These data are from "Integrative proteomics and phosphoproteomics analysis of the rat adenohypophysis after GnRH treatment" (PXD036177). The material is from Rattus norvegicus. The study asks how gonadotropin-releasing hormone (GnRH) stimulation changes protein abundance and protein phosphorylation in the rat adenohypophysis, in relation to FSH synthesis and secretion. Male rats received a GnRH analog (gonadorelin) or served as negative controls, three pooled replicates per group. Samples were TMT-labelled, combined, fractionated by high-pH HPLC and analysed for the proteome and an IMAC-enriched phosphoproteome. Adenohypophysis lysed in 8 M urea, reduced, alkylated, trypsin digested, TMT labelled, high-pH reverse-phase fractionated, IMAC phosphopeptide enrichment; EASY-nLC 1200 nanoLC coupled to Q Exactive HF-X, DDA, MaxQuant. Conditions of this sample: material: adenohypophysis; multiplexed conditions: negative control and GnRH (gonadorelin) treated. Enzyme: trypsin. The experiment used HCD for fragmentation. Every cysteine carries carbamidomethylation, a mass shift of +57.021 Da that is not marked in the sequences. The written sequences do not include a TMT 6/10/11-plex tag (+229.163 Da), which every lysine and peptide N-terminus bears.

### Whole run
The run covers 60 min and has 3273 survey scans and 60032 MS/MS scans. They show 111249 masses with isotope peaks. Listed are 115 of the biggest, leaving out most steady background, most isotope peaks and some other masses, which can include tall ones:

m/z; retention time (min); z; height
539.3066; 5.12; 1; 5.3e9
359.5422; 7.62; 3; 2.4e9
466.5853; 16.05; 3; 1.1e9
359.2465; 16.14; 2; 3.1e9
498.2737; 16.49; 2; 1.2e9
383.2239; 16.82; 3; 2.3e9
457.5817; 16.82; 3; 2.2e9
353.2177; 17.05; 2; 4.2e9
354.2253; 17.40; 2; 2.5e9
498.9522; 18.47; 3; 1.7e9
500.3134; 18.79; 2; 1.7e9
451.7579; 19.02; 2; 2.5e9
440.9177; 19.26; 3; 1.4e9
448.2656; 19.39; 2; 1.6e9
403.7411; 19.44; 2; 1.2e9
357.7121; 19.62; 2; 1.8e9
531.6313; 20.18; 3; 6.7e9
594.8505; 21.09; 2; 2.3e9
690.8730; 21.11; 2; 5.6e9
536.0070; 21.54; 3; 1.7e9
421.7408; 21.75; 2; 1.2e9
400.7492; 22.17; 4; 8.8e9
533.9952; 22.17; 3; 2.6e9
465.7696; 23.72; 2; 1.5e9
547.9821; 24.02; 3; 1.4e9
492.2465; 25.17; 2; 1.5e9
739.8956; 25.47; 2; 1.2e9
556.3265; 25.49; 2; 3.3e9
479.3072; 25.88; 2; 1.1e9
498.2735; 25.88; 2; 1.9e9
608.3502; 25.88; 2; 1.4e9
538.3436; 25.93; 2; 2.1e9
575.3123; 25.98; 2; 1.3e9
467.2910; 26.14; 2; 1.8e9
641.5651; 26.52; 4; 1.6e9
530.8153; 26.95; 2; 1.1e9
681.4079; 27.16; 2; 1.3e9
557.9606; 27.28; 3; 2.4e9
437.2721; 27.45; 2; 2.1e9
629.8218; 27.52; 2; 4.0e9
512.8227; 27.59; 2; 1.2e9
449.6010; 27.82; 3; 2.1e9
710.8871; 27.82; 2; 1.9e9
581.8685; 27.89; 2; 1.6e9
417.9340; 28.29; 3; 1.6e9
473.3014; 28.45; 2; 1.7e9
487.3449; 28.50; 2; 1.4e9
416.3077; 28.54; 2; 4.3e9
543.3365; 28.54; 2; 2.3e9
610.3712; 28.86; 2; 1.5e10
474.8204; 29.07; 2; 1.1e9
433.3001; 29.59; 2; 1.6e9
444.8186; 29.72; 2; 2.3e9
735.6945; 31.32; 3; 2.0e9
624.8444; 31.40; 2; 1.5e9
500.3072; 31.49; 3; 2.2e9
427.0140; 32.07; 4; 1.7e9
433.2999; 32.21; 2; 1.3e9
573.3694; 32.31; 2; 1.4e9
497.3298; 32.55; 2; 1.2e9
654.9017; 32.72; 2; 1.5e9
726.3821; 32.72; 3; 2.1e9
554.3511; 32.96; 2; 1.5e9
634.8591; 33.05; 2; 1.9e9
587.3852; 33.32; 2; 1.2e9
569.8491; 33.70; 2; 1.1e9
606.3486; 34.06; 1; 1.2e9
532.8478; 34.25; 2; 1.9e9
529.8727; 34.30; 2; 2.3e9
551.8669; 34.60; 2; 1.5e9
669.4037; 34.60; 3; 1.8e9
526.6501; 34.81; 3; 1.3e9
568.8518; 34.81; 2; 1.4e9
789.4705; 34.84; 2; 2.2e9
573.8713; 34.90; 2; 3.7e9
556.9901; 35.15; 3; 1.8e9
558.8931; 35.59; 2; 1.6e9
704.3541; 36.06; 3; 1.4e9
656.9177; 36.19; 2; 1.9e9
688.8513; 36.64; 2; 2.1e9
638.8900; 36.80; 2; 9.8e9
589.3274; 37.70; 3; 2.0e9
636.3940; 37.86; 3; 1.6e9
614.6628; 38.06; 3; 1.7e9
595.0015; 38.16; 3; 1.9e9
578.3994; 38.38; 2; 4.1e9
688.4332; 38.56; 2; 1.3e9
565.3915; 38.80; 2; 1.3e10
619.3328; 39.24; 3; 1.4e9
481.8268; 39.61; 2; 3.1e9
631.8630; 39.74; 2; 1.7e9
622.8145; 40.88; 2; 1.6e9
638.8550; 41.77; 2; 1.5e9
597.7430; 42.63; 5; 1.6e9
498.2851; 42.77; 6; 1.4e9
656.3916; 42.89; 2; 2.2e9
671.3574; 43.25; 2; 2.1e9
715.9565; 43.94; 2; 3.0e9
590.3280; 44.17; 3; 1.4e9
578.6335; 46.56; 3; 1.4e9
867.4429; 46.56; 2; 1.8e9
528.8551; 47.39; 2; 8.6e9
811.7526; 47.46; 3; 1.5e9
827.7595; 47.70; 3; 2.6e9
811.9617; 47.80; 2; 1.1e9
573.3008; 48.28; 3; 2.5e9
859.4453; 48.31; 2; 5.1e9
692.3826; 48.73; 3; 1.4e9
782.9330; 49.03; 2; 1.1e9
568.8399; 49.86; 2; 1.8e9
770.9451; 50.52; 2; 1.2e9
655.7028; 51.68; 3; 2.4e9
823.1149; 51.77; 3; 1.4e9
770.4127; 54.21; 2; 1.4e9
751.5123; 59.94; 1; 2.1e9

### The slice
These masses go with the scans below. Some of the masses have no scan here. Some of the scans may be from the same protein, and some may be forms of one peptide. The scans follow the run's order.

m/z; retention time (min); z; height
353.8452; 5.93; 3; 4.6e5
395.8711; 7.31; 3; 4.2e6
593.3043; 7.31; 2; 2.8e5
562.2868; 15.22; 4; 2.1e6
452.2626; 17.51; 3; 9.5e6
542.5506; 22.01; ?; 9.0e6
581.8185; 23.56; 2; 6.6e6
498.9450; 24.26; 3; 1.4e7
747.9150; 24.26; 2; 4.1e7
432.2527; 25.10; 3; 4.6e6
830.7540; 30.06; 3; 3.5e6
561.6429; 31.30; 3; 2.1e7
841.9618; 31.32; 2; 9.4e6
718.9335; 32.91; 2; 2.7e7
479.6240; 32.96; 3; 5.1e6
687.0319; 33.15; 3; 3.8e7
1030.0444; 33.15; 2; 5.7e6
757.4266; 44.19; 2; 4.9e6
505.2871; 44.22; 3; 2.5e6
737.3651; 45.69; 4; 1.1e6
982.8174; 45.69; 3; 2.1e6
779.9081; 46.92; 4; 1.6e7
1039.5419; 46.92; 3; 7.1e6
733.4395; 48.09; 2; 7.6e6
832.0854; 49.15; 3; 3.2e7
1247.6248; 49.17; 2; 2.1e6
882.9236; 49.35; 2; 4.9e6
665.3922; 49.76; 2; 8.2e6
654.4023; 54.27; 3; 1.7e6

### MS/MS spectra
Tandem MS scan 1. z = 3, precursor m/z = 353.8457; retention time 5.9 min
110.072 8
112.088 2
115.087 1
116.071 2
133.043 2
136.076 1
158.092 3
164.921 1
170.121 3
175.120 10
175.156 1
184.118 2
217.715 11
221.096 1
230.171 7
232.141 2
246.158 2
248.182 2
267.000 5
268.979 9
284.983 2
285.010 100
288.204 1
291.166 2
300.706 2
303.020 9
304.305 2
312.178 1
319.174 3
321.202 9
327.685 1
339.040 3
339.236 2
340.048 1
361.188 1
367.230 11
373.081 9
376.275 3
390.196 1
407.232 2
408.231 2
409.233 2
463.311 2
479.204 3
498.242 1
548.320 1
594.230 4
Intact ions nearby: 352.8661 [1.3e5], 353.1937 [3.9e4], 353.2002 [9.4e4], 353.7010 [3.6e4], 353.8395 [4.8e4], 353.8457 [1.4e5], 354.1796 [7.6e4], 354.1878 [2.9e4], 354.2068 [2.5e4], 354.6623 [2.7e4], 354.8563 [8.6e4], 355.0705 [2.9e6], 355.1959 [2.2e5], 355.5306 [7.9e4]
Assignments:
immonium H	110.072
immonium R-NH3	112.088
immonium C(cam)	133.043
y1-NH3	158.092
y1	175.120
b1^2+	184.118
cleaved tag	230.171
y2	232.141
b3^2+	291.166
y3	319.174
a1	339.236
b1	367.230
y4	479.204
y5	594.230
Interpretation: HVDCSGR (99%)

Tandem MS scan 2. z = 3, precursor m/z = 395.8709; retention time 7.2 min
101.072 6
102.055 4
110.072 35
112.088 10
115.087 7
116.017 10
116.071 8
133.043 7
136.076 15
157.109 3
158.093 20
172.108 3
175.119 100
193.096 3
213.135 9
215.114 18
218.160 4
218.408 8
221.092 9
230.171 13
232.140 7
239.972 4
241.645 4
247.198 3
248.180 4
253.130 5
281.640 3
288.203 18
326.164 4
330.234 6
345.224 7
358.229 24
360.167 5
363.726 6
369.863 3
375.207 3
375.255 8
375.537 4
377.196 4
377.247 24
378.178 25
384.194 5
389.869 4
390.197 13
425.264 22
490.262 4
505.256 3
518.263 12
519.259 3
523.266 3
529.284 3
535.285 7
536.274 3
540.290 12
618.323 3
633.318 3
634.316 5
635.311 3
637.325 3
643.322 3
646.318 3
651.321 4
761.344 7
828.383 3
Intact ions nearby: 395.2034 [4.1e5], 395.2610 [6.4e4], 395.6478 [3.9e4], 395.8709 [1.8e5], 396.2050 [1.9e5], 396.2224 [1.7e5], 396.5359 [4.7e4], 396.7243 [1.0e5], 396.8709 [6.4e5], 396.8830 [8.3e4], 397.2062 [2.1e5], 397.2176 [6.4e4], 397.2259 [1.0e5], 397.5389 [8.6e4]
Assignments:
immonium Q	101.072
immonium H	110.072
immonium R-NH3	112.088
immonium C(cam)	133.043
y1-H2O	157.109
y1-NH3	158.093
y1	175.119
y3^2+	213.135
cleaved tag	230.171
y2	288.203
y5-NH3^2+	326.164
a1	330.234
b1	358.229
precursor-H2O^3+	389.869
precursor-NH3^3+	390.197
y3	425.264
a2	490.262
b2	518.263
y4-NH3	523.266
y4	540.290
a3	618.323
b3	646.318
y5-NH3	651.321
b4	761.344
y6	828.383
Interpretation: QCQDHLR (90%)

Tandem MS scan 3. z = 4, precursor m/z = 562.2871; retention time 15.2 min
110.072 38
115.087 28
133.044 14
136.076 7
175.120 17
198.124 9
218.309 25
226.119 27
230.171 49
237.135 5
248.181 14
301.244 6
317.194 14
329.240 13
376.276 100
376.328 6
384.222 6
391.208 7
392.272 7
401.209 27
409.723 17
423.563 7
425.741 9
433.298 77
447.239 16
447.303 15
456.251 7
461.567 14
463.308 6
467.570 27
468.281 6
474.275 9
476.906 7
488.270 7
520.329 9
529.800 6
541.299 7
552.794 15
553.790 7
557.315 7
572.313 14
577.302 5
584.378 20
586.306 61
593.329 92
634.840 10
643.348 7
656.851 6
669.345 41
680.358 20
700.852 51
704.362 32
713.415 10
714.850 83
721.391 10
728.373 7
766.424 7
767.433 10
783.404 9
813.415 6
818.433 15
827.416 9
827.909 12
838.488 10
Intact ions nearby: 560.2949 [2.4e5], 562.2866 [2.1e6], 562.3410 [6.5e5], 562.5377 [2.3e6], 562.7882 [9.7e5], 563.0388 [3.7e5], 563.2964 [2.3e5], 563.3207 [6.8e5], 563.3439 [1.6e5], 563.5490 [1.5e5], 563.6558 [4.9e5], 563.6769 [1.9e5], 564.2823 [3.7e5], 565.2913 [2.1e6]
Assignments:
immonium H	110.072
immonium C(cam)	133.044
immonium Y	136.076
internal-PQ-CO	198.124
internal-PQ	226.119
cleaved tag	230.171
y1	376.276
b8^3+	391.208
y5-NH3^2+	401.209
y5^2+	409.723
b9^3+	423.563
y2	433.298
b6-H2O^2+	447.239
b6^2+	456.251
b2	468.281
b10^3+	476.906
b8-H2O^2+	577.302
b8^2+	586.306
y3	593.329
b9^2+	634.840
y4-NH3	704.362
b10^2+	714.850
y4	721.391
y5	818.433
b12^2+	827.416
Interpretation: THTGERPYPCPQCGK (99%)

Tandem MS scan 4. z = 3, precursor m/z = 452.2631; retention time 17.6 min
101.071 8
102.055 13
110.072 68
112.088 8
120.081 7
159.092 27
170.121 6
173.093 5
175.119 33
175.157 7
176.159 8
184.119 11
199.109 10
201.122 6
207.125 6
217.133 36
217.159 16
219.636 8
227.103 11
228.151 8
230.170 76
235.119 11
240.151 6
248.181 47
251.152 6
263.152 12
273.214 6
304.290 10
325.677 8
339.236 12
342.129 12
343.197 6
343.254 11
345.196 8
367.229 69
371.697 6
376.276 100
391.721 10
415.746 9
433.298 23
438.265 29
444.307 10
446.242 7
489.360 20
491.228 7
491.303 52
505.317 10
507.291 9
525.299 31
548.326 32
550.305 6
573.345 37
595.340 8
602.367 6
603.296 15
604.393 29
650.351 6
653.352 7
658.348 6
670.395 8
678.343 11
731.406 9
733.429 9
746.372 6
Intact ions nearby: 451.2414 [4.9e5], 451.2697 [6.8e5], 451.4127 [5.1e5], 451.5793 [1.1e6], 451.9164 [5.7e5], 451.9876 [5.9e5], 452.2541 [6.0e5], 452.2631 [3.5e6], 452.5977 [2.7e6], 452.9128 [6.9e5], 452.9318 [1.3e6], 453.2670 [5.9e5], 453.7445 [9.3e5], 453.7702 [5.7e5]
Assignments:
immonium E	102.055
immonium H	110.072
b1^2+	184.119
b2^2+	219.636
cleaved tag	230.170
b3^2+	263.152
a1	339.236
internal-PED	342.129
b1	367.229
y1	376.276
y5^2+	415.746
b2	438.265
y2	489.360
b3-H2O	507.291
b3	525.299
y3	604.393
y4	733.429
Interpretation: HASPEDIK (99%)

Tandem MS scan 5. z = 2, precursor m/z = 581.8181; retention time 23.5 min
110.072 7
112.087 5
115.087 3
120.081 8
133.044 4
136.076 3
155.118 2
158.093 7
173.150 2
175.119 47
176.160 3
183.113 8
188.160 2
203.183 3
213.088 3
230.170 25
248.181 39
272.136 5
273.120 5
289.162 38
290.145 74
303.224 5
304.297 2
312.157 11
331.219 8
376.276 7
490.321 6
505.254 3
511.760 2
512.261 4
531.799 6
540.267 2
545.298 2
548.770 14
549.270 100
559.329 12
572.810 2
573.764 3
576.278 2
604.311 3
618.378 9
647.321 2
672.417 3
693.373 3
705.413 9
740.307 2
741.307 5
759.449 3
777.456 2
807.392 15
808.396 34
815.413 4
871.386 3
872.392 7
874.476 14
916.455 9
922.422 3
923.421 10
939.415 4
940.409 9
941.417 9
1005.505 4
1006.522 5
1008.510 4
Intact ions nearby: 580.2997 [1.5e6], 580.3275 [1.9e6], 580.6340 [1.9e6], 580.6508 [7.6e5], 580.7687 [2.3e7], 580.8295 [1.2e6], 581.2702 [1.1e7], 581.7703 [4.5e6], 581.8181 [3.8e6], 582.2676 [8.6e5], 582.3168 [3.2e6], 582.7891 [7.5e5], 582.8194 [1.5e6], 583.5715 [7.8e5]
Assignments:
immonium R-NH3	112.087
y1-NH3	158.093
y1	175.119
cleaved tag	230.170
y2-NH3	272.136
y2	289.162
a1	303.224
b1	331.219
b3	559.329
precursor-H2O^2+	572.810
y5	604.311
b4	672.417
b5	759.449
b6	874.476
Interpretation: TLDISN(+0.98)NR (99%)

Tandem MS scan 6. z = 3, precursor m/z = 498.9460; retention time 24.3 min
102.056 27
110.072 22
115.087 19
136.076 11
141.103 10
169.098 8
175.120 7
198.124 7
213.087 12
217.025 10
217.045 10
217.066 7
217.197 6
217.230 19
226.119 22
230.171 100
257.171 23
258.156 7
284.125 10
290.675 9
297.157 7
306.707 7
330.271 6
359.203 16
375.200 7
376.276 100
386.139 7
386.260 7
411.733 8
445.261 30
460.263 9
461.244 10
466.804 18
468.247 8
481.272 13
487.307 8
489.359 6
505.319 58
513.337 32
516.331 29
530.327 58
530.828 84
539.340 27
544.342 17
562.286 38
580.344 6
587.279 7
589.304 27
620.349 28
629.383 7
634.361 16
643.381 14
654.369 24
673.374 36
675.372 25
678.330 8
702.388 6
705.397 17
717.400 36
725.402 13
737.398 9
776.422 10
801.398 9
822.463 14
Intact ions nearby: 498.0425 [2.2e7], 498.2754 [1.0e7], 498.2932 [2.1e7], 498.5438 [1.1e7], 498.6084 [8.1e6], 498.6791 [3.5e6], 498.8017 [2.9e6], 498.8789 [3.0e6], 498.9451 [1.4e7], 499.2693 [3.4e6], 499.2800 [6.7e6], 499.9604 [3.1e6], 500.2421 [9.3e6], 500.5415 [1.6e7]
Assignments:
immonium E	102.056
immonium Y	136.076
cleaved tag	230.171
internal-PAD	284.125
y1	376.276
y5^2+	411.733
b2	445.261
a3	516.331
y2	539.340
y3	654.369
b4	673.374
y4	725.402
y5	822.463
Interpretation: SQVEPADYK (99%)
Probable co-eluting peptide: TEELKPQAEEK (4+, m/z 498.04): b2 460.263, y2 505.319, b3 589.304, y3 634.361, b4 702.388, y4 705.397

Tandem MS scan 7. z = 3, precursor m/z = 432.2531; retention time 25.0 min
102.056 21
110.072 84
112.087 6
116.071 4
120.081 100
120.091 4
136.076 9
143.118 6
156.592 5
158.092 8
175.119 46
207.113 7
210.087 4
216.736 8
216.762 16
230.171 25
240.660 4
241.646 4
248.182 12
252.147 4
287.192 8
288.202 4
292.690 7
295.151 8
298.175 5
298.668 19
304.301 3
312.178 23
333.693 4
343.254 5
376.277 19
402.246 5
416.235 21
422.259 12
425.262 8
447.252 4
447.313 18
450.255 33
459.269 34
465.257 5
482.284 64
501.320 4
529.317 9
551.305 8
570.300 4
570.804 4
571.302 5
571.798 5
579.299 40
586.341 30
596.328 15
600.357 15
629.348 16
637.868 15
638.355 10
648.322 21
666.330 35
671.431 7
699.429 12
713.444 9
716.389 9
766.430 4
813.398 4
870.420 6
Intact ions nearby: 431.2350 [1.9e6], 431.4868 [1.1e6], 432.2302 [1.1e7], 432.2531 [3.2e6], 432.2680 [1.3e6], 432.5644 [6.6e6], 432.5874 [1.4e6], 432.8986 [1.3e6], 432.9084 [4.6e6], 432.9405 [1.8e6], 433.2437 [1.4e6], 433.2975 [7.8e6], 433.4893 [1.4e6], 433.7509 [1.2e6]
Assignments:
immonium H	110.072
immonium R-NH3	112.087
y1-NH3	158.092
y1	175.119
cleaved tag	230.171
y2	288.202
y5^2+	298.668
y3	402.246
b2	416.235
b7^2+	447.252
y4	459.269
a3	501.320
b3	529.317
y5-NH3	579.299
b4	586.341
y5	596.328
a5	671.431
b5	699.429
y7	766.430
Interpretation: ADLGLHGNLR (99%)
Probable co-eluting peptide: GYESFGIHR (3+, m/z 432.23): y2 312.178, y3 425.262, b2 450.255, y4 482.284, b4 666.330, y6 716.389, b5 813.398, b6 870.420

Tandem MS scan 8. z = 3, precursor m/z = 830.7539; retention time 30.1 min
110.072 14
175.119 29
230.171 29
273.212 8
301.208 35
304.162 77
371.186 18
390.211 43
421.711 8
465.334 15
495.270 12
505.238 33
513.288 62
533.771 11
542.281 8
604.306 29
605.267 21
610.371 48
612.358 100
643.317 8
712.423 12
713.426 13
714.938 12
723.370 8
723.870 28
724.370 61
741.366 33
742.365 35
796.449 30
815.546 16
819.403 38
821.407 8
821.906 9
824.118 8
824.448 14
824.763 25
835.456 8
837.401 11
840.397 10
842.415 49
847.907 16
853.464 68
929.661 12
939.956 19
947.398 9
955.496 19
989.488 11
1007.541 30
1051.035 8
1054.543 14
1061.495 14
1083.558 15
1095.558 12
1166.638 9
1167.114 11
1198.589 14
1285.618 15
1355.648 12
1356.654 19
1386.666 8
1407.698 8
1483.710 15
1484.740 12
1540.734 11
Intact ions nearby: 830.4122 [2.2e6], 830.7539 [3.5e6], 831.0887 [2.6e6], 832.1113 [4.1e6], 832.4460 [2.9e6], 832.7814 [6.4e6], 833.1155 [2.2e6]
Assignments:
immonium H	110.072
y1	175.119
cleaved tag	230.171
a1	273.212
b1	301.208
y7^2+	371.186
y4	390.211
y8^2+	421.711
y5	505.238
b3	513.288
y10-NH3^2+	533.771
y10^2+	542.281
y6	604.306
b4	612.358
y12^2+	643.317
y7	741.366
y14^2+	742.365
b6	796.449
y16^2+	819.403
b7-H2O	835.456
y8	842.415
y17^2+	847.907
b7	853.464
y19^2+	939.956
y9	955.496
y20^2+	989.488
b9	1007.541
b19^2+	1051.035
y10	1083.558
y11	1198.589
y12	1285.618
y13	1386.666
b13	1407.698
y14	1483.710
y15	1540.734
Interpretation: APDVPSGPGPTSDQLTHVDSAGR (99%)

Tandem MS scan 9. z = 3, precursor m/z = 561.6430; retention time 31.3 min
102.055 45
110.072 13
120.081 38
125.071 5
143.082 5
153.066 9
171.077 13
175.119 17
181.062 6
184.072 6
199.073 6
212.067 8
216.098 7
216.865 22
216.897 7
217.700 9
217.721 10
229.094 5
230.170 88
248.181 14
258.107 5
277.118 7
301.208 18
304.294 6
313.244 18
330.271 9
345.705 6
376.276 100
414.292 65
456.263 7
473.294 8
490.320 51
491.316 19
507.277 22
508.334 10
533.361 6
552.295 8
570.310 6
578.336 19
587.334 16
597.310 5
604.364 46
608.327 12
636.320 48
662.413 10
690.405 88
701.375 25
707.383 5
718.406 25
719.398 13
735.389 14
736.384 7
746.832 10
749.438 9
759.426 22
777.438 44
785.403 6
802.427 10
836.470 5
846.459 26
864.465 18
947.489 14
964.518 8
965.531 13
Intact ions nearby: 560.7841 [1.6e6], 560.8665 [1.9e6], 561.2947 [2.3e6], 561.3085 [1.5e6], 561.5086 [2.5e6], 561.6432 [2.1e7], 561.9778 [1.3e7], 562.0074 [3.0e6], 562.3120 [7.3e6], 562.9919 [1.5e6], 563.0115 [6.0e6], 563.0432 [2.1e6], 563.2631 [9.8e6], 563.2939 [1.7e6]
Assignments:
immonium E	102.055
immonium F	120.081
internal-TN	216.098
internal-NN	229.094
cleaved tag	230.170
internal-FE	277.118
b1	301.208
y1	376.276
b2	414.292
y2-NH3	473.294
y2	490.320
y3-NH3	587.334
y3	604.364
a4	662.413
b4	690.405
y4-NH3	701.375
y4	718.406
a5	749.438
b5-H2O	759.426
b5	777.438
y5-NH3	802.427
a6	836.470
b6-H2O	846.459
b6	864.465
Interpretation: ALFESSTNNNK (99%)

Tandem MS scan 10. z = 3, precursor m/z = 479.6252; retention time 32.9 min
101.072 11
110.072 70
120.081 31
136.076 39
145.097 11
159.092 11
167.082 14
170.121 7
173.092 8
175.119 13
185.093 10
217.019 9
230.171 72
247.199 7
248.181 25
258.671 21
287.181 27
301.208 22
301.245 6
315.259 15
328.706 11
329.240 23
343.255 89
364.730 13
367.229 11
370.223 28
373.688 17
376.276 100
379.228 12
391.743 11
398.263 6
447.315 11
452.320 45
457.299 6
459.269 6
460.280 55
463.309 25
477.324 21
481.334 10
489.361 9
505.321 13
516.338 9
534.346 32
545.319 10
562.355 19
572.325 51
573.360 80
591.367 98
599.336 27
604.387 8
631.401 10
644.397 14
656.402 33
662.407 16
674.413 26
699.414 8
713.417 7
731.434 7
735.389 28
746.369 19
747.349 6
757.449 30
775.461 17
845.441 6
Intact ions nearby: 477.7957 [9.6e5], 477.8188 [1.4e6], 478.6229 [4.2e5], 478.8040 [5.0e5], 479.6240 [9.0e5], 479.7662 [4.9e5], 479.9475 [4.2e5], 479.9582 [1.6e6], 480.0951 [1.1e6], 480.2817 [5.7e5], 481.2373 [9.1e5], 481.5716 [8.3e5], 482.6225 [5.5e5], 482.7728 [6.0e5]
Assignments:
internal-TA-CO	145.097
internal-TA	173.092
cleaved tag	230.171
y3-H2O^2+	258.671
y4-H2O^2+	287.181
a1	301.245
b1	329.240
y1	376.276
b2	460.280
y2	477.324
y3-H2O	516.338
y3	534.346
b3	573.360
y4	591.367
y5-H2O	644.397
b4-H2O	656.402
y5	662.407
b4	674.413
b5-H2O	757.449
b5	775.461
Interpretation: VMLTTAGGTK (99%)

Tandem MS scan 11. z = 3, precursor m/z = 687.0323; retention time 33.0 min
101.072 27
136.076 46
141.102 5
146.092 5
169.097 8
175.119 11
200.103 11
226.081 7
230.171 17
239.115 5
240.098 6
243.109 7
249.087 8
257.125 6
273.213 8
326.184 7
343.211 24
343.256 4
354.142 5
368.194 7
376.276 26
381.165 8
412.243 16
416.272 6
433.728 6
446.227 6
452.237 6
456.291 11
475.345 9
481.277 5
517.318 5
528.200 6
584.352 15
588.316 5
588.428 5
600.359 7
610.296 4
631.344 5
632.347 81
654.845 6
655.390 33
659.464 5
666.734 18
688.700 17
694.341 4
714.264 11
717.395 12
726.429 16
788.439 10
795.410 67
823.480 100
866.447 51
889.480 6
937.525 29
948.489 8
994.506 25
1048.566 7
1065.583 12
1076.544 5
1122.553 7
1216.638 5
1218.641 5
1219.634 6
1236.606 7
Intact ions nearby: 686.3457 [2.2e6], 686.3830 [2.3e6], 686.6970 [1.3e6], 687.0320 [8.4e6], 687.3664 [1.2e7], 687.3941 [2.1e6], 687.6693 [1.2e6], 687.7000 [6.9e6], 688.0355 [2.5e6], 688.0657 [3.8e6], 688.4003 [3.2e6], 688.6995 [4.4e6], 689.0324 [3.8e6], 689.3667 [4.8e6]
Assignments:
immonium Q	101.072
immonium Y	136.076
internal-PA-CO	141.102
internal-PA	169.097
y1	175.119
internal-AQ	200.103
cleaved tag	230.171
internal-QN	243.109
internal-QQ	257.125
y3-NH3	326.184
y3	343.211
internal-PAAQ	368.194
y8^2+	412.243
b2	416.272
y4	456.291
internal-PAAQL	481.277
b3	517.318
y5	584.352
b4	632.347
y6	655.390
y7	726.429
b5	795.410
y8	823.480
b6	866.447
y9	937.525
b7	994.506
y10	1065.583
b9	1236.606
Interpretation: SVTDYAQQNPAAQLPAR (99%)

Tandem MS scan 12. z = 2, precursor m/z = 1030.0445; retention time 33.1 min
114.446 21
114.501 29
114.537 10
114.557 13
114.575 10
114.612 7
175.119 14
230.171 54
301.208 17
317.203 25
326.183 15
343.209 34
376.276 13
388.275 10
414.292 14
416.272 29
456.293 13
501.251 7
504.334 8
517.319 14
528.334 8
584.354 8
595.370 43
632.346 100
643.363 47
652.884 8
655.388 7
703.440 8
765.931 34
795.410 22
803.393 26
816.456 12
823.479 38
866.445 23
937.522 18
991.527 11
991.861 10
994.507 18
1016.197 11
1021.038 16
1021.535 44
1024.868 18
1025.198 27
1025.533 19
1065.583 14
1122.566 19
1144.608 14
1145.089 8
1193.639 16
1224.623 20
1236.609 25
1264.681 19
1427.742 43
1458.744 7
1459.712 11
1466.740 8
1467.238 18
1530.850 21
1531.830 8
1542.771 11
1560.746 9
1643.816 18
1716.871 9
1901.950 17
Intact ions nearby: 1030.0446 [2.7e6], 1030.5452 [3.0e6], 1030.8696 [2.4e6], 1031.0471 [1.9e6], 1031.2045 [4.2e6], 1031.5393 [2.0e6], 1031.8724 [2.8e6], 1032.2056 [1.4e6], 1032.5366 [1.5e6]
Same neutral mass as scan 11, at another charge and at about the same time. The peaks in common include scan 11's y1, y3, y4, y5, y6, y8, y9 and y10.
Assignments:
y1	175.119
cleaved tag	230.171
b1	317.203
y3-NH3	326.183
y3	343.209
a2	388.275
b2	416.272
y4	456.293
b3	517.319
y5	584.354
b4	632.346
y6	655.388
b5	795.410
y8	823.479
b6	866.445
y9	937.522
b7	994.507
precursor-H2O^2+	1021.038
precursor-NH3^2+	1021.535
y10	1065.583
b8	1122.566
y11	1193.639
b9	1236.609
y12	1264.681
y13	1427.742
y14	1542.771
y15	1643.816
b14	1716.871
Interpretation: SVTDYAQQNPAAQLPAR (99%)

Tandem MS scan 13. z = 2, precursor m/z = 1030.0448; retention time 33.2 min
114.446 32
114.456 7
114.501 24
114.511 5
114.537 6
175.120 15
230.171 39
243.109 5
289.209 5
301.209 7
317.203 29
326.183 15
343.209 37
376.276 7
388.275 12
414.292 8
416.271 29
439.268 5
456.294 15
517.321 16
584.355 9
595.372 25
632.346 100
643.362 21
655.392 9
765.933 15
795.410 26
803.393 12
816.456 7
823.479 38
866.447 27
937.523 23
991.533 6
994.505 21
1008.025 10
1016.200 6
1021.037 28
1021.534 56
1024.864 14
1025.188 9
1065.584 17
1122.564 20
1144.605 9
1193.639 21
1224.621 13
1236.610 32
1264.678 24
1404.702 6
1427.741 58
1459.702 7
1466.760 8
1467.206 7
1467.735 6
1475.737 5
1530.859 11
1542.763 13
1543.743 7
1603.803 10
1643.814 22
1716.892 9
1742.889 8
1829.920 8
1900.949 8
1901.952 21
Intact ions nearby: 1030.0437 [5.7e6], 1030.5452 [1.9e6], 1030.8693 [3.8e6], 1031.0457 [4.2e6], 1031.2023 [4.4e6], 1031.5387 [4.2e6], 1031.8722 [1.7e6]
Same neutral mass as scan 11, in a different charge state and at about the same time. Recurring here: scan 11's y1, y3, y4, y5, y6, y8, y9 and y10.
Assignments:
y1	175.120
cleaved tag	230.171
internal-QN	243.109
a1	289.209
b1	317.203
y3-NH3	326.183
y3	343.209
a2	388.275
b2	416.271
y4-NH3	439.268
y4	456.294
b3	517.321
y5	584.355
b4	632.346
y6	655.392
b5	795.410
y8	823.479
b6	866.447
y9	937.523
b7	994.505
precursor-H2O^2+	1021.037
precursor-NH3^2+	1021.534
y10	1065.584
b8	1122.564
y11	1193.639
b9	1236.610
y12	1264.678
b11	1404.702
y13	1427.741
b12	1475.737
y14	1542.763
b13	1603.803
y15	1643.814
b14	1716.892
y16	1742.889
Interpretation: SVTDYAQQNPAAQLPAR (99%)

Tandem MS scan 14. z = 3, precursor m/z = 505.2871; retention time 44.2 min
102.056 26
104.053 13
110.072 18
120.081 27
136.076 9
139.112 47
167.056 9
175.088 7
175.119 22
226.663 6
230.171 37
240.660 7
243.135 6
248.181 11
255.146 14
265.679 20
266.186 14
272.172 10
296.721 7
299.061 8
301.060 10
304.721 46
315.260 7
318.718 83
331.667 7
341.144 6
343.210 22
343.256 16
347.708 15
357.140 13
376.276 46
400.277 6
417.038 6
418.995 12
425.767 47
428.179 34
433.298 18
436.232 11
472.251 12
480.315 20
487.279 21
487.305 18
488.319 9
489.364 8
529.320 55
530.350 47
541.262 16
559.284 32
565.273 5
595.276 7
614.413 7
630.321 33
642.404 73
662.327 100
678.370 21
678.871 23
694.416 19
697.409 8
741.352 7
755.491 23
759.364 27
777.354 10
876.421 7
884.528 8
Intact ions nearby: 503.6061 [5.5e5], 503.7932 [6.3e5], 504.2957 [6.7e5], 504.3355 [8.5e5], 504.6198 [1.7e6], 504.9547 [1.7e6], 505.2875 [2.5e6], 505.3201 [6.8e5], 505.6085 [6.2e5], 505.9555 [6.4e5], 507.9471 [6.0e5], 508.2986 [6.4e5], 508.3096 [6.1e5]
Assignments:
immonium E	102.056
y1	175.119
cleaved tag	230.171
y2-NH3	255.146
y2	272.172
y3	343.210
b2	400.277
y4	472.251
b3	529.320
y5	559.284
a4	614.413
y6	630.321
b4	642.404
y7-H2O	741.352
b5	755.491
y7	759.364
b6	884.528
Interpretation: GLELLEASEAPR (98%)

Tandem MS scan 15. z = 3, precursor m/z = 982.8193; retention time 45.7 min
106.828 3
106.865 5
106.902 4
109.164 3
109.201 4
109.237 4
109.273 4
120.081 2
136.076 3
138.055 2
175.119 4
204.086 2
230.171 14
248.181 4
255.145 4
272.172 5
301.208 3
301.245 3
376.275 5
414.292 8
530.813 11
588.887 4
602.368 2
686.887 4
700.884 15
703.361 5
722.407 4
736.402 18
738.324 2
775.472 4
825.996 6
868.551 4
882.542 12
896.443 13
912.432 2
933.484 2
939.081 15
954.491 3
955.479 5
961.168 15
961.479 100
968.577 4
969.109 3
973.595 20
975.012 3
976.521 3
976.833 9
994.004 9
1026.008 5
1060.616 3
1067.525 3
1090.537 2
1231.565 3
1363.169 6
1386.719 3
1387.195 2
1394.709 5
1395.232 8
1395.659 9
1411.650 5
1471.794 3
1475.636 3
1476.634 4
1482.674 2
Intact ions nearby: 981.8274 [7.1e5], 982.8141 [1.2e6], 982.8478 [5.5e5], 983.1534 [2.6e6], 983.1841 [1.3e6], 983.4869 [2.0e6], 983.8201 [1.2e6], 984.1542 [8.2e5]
Assignments:
immonium F	120.081
immonium Y	136.076
y1	175.119
cleaved tag	230.171
y2-NH3	255.145
y2	272.172
b5^2+	530.813
b9^2+	700.884
b4	703.361
b10^2+	736.402
y11^2+	738.324
y6	896.443
precursor-CH4SO^3+	961.479
b15^2+	1026.008
b5	1060.616
b16-H2O^2+	1090.537
y11-CH4SO	1411.650
b10	1471.794
y11	1475.636
y11 iso1	1476.634
y12-CH4SO	1482.674
Interpretation: GTWEKPGGEAPM(+15.99)GYDFWYQPR (90%)

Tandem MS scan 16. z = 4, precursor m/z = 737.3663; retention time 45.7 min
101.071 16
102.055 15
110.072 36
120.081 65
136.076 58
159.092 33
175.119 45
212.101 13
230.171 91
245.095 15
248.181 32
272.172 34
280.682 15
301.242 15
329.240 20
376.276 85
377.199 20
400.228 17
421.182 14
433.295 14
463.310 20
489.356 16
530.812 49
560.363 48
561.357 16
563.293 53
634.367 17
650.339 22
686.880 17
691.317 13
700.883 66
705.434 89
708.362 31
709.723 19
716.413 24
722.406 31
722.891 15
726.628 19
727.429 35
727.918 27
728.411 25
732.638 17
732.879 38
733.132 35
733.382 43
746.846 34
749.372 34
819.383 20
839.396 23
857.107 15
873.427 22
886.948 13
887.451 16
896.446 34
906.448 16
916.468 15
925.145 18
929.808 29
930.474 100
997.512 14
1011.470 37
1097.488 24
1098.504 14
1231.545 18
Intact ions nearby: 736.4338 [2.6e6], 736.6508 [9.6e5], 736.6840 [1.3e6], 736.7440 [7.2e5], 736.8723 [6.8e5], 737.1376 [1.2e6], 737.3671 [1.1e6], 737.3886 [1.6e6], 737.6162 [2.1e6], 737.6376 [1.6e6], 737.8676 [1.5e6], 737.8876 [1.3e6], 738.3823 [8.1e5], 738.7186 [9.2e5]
Same neutral mass as scan 15, in a different charge state and at about the same time. Shared peaks include that scan's b5^2+, b9^2+, y1, y2 and y6.
Assignments:
immonium Q	101.071
immonium E	102.055
immonium F	120.081
immonium Y	136.076
immonium W	159.092
y1	175.119
internal-PGG	212.101
cleaved tag	230.171
y2	272.172
y3	400.228
b5^2+	530.812
y4	563.293
b9^2+	700.883
y5	749.372
b13^2+	886.948
b13^2+ iso1	887.451
y6	896.446
y7	1011.470
y9	1231.545
Interpretation: GTWEKPGGEAPM(+15.99)GYDFWYQPR (99%)

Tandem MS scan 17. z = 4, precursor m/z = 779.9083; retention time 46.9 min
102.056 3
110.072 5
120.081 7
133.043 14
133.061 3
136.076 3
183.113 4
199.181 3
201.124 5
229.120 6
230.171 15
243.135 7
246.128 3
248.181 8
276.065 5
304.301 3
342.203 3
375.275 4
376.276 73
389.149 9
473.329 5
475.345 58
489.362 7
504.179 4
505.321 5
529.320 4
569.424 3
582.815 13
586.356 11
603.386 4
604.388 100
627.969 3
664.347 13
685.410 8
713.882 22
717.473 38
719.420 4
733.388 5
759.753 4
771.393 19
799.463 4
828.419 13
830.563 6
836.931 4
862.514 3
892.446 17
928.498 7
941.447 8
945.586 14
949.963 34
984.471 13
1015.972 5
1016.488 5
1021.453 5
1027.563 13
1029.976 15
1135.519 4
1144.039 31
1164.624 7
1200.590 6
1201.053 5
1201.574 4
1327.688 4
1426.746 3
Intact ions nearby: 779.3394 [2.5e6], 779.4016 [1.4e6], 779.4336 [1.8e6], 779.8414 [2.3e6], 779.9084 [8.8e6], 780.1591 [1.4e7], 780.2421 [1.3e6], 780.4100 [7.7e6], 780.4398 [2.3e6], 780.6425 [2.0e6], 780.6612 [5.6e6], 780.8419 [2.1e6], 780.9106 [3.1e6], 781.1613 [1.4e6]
Assignments:
immonium E	102.056
immonium H	110.072
immonium C(cam)	133.043
immonium Y	136.076
internal-EV-CO	201.124
internal-EV	229.120
cleaved tag	230.171
internal-IE	243.135
internal-DC	276.065
internal-IDL	342.203
y1	376.276
internal-DCI	389.149
y2	475.345
internal-DCID	504.179
b3	529.320
b9^2+	582.815
y3	604.388
b10^2+	664.347
b5	685.410
b11^2+	713.882
y4	717.473
b12^2+	771.393
b13^2+	828.419
y5	830.563
y12-H2O^2+	836.931
b14^2+	892.446
b7	928.498
b15-NH3^2+	941.447
y6	945.586
b15^2+	949.963
b16-NH3^2+	1021.453
b8	1027.563
b16^2+	1029.976
b18-NH3^2+	1135.519
b18^2+	1144.039
b9	1164.624
b10	1327.688
b11	1426.746
Interpretation: EGLGVNEVHYVDNQDCIDLIEVK (99%)

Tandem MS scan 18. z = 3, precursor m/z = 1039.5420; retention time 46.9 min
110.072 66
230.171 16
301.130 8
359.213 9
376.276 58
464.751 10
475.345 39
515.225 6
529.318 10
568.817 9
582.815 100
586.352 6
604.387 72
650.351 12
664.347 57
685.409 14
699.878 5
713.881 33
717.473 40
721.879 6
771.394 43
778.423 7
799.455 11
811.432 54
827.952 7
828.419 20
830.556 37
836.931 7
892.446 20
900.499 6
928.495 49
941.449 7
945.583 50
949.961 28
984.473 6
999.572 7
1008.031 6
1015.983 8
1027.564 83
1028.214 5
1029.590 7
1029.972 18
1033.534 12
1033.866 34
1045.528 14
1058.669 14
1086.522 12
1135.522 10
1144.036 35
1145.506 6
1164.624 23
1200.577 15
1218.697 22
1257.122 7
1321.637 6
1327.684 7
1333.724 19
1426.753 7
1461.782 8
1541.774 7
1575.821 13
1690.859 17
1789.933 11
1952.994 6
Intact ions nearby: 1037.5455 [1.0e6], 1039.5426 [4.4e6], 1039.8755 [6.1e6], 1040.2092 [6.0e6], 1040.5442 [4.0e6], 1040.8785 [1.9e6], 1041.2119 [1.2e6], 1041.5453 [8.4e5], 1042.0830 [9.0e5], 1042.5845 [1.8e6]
The same neutral mass as scan 17, at another charge and at about the same time. Shared peaks include that scan's b16^2+, b18^2+, y1, y2, y3, y4, y5 and y6.
Assignments:
immonium H	110.072
cleaved tag	230.171
internal-HY	301.130
b1	359.213
y1	376.276
y2	475.345
internal-HYVD	515.225
b3	529.318
b9^2+	582.815
y3	604.387
b10^2+	664.347
b5	685.409
b11^2+	713.881
y4	717.473
b12^2+	771.394
b6	799.455
b13^2+	828.419
y5	830.556
y12-H2O^2+	836.931
b14^2+	892.446
a7	900.499
b7	928.495
b15-NH3^2+	941.449
y6	945.583
b15^2+	949.961
a8	999.572
b8	1027.564
b16^2+	1029.972
precursor-H2O^3+	1033.534
precursor-NH3^3+	1033.866
y15^2+	1045.528
y7	1058.669
b17^2+	1086.522
b18-NH3^2+	1135.522
b18^2+	1144.036
b9	1164.624
b19^2+	1200.577
y8	1218.697
b20^2+	1257.122
b21^2+	1321.637
b10	1327.684
y9	1333.724
b11	1426.753
y10	1461.782
b12	1541.774
y11	1575.821
y12	1690.859
y13	1789.933
y14	1952.994
Interpretation: EGLGVNEVHYVDNQDCIDLIEVK (99%)

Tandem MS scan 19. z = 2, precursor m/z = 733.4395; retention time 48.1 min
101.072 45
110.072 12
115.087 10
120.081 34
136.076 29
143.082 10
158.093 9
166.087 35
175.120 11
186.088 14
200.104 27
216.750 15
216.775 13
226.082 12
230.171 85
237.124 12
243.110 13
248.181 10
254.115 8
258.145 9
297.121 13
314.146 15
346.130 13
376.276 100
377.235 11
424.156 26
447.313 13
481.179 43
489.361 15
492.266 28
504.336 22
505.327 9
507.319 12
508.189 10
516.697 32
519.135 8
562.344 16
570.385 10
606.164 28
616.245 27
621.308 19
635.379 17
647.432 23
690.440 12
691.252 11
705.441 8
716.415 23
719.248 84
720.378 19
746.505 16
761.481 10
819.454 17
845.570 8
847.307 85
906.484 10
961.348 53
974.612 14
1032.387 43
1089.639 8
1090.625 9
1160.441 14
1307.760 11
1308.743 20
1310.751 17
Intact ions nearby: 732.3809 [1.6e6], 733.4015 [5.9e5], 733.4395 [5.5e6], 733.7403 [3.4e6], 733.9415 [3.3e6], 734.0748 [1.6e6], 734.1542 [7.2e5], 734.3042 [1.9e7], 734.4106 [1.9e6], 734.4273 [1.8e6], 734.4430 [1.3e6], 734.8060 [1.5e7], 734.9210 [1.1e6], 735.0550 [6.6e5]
Assignments:
immonium F	120.081
cleaved tag	230.171
internal-VSA	258.145
y1	376.276
b1	377.235
y2	489.361
b2	492.266
b3	621.308
y4	647.432
b4	720.378
y5	746.505
b5	819.454
y6	845.570
b6	906.484
y7	974.612
y8	1089.639
Interpretation: FN(+0.98)EVVSALK (99%)

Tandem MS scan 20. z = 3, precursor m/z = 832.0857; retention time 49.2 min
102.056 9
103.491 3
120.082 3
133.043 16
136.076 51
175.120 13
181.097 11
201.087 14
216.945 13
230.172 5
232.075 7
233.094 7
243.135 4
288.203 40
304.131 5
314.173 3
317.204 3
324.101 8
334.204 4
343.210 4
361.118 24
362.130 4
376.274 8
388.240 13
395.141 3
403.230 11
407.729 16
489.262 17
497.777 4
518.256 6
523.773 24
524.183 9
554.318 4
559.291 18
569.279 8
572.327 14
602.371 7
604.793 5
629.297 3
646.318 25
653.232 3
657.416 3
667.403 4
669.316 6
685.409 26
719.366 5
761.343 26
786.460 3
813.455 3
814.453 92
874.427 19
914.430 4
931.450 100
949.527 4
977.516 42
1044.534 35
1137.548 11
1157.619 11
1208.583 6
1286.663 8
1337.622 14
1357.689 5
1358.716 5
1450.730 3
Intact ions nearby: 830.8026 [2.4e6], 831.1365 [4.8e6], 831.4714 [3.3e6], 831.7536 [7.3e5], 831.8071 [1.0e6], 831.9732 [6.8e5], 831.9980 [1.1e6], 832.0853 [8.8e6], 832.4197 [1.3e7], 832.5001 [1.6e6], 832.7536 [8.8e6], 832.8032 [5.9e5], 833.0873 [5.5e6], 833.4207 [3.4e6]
Assignments:
immonium E	102.056
immonium C(cam)	133.043
immonium Y	136.076
y1	175.120
internal-AE	201.087
cleaved tag	230.172
internal-CA	232.075
internal-LE	243.135
y2	288.203
internal-AEL	314.173
b1	317.204
internal-YC	324.101
internal-CAE	361.118
b2	388.240
internal-YCA	395.141
y3	403.230
y4	518.256
internal-EYCA	524.183
b4-H2O	554.318
b4	572.327
y5	646.318
a5	657.416
b5-H2O	667.403
b5	685.409
y6	761.343
a6	786.460
b6	814.453
y7	874.427
y8-NH3	914.430
y8	931.450
a7	949.527
b7	977.516
y9	1044.534
b8	1137.548
y10	1157.619
b9	1208.583
y11	1286.663
b10	1337.622
y12	1357.689
Interpretation: SAPSLEYCAELLGLDQDDLR (99%)

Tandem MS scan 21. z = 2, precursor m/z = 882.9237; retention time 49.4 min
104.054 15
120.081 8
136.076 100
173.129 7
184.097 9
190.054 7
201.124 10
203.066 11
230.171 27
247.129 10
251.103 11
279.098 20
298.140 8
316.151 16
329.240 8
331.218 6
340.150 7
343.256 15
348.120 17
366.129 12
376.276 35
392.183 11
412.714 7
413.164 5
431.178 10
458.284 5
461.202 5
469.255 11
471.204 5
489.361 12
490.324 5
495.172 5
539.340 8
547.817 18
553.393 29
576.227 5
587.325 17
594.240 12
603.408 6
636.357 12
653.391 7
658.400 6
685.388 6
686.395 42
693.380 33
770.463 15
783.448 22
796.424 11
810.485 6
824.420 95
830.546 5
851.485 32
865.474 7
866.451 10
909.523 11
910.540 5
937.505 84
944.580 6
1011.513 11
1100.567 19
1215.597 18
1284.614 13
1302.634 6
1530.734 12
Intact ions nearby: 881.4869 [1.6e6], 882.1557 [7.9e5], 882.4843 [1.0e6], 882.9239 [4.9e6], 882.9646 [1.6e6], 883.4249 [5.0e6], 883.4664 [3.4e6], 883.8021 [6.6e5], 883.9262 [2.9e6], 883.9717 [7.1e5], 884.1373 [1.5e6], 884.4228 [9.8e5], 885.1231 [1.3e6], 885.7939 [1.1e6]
Assignments: nothing assigned
Interpretation: not identified

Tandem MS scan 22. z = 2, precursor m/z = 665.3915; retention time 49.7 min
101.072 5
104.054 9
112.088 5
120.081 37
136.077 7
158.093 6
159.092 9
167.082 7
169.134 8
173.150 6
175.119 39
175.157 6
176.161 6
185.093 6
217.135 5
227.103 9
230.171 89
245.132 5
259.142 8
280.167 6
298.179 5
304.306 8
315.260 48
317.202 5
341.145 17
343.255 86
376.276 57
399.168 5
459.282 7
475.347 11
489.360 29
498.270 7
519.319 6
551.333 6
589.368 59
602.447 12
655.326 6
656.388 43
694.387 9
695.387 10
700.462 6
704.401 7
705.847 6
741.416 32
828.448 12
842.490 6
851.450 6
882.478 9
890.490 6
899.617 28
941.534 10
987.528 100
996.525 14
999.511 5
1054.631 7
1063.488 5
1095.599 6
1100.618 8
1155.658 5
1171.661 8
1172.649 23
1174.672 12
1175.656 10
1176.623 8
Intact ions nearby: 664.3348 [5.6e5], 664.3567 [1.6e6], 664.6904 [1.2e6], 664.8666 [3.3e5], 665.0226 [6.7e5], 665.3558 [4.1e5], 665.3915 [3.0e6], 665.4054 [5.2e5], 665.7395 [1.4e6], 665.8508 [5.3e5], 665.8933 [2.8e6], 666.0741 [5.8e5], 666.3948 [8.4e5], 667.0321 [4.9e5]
Assignments:
immonium R-NH3	112.088
y1-NH3	158.093
immonium W	159.092
y1	175.119
cleaved tag	230.171
y2-NH3	259.142
a1	315.260
b1	343.255
internal-PWD	399.168
y5	589.368
precursor-H2O^2+	656.388
y6	704.401
b4	741.416
b5	828.448
b6	941.534
y8	987.528
b8	1155.658
Interpretation: LPWDSLLTR (99%)

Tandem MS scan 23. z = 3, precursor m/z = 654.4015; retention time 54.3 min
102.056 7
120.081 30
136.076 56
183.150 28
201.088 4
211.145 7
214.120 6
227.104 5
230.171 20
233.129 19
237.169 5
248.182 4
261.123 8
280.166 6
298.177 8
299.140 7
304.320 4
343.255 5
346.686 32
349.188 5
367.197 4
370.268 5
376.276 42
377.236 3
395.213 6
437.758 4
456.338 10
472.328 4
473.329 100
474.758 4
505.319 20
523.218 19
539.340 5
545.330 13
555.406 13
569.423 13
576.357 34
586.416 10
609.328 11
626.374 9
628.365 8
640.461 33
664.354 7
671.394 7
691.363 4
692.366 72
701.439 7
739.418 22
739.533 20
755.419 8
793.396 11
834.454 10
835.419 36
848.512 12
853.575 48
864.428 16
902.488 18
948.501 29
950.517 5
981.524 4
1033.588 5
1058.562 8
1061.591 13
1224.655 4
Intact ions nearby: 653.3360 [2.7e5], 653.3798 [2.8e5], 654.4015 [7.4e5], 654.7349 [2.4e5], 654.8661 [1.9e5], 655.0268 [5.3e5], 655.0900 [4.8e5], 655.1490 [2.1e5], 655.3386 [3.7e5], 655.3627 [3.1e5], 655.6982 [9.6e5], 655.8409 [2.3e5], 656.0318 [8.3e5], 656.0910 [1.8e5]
Assignments:
immonium F	120.081
immonium Y	136.076
cleaved tag	230.171
y2^2+	237.169
b1	343.255
y1	376.276
b2	456.338
y2	473.329
internal-PYFD	523.218
b3	569.423
y3	586.416
b4	640.461
y4	701.439
b5	739.533
y5	848.512
b6	853.575
Interpretation: ILIAVNPYFDIPK (99%)

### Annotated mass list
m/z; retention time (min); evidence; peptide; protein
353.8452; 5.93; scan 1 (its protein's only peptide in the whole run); HVDCSGR; Omg (rests on one peptide)
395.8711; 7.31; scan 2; QCQDHLR; Rps19bp1
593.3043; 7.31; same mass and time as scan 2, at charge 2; QCQDHLR; Rps19bp1
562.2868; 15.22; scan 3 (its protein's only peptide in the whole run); THTGERPYPCPQCGK; Zfp358 (rests on one peptide)
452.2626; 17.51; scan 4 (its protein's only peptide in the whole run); HASPEDIK; Dnajb6 (rests on one peptide)
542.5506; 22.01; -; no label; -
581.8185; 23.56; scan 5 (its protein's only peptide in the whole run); TLDISN(+0.98)NR; Omg (rests on one peptide)
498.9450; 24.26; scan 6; SQVEPADYK; Pitpnb
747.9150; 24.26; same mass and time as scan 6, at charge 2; SQVEPADYK; Pitpnb
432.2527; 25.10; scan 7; ADLGLHGNLR; Eif2d
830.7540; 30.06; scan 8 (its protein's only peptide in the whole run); APDVPSGPGPTSDQLTHVDSAGR; Mocs1 (rests on one peptide)
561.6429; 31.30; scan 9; ALFESSTNNNK; Myo6
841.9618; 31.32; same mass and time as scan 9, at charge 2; ALFESSTNNNK; Myo6
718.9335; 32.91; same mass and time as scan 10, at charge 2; VMLTTAGGTK; Myo6
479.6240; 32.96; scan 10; VMLTTAGGTK; Myo6
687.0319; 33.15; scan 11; SVTDYAQQNPAAQLPAR; Myo6
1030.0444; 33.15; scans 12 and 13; SVTDYAQQNPAAQLPAR; Myo6
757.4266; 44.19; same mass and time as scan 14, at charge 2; GLELLEASEAPR; Rps19bp1
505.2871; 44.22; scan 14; GLELLEASEAPR; Rps19bp1
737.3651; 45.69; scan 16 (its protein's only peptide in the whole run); GTWEKPGGEAPM(+15.99)GYDFWYQPR; Selenbp1 (rests on one peptide)
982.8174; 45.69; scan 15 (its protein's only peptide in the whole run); GTWEKPGGEAPM(+15.99)GYDFWYQPR; Selenbp1 (rests on one peptide)
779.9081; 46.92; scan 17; EGLGVNEVHYVDNQDCIDLIEVK; Myo6
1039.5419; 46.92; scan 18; EGLGVNEVHYVDNQDCIDLIEVK; Myo6
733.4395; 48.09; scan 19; FN(+0.98)EVVSALK; Myo6
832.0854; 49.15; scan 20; SAPSLEYCAELLGLDQDDLR; Myo6
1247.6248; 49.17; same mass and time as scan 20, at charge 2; SAPSLEYCAELLGLDQDDLR; Myo6
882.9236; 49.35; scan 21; no label; -
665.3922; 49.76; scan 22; LPWDSLLTR; Eif2d
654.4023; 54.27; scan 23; ILIAVNPYFDIPK; Myo6

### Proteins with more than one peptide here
- Scans 1 and 5: 2 peptides of Oligodendrocyte-myelin glycoprotein (Omg, F7EYB9). These scans cover residues 41-47 and 85-92 of its 443 residues.
- Scans 2 and 14: 2 peptides of Active regulator of SIRT1 (Rps19bp1, A6HSW6). These scans cover residues 9-20 and 69-75 of its 141 residues.
- Scans 7 and 22: 2 peptides of Eukaryotic translation initiation factor 2D (Eif2d, Q5PPG7). These scans cover residues 201-210 and 442-450 of its 570 residues.
- Scans 9, 10, 11, 12, 13, 17, 18, 19, 20 and 23: 7 peptides of Unconventional myosin-VI (Myo6, D4A5I9). These scans cover residues 93-105, 368-387, 394-403, 499-521, 619-629, 853-861 and 1142-1158 of its 1285 residues.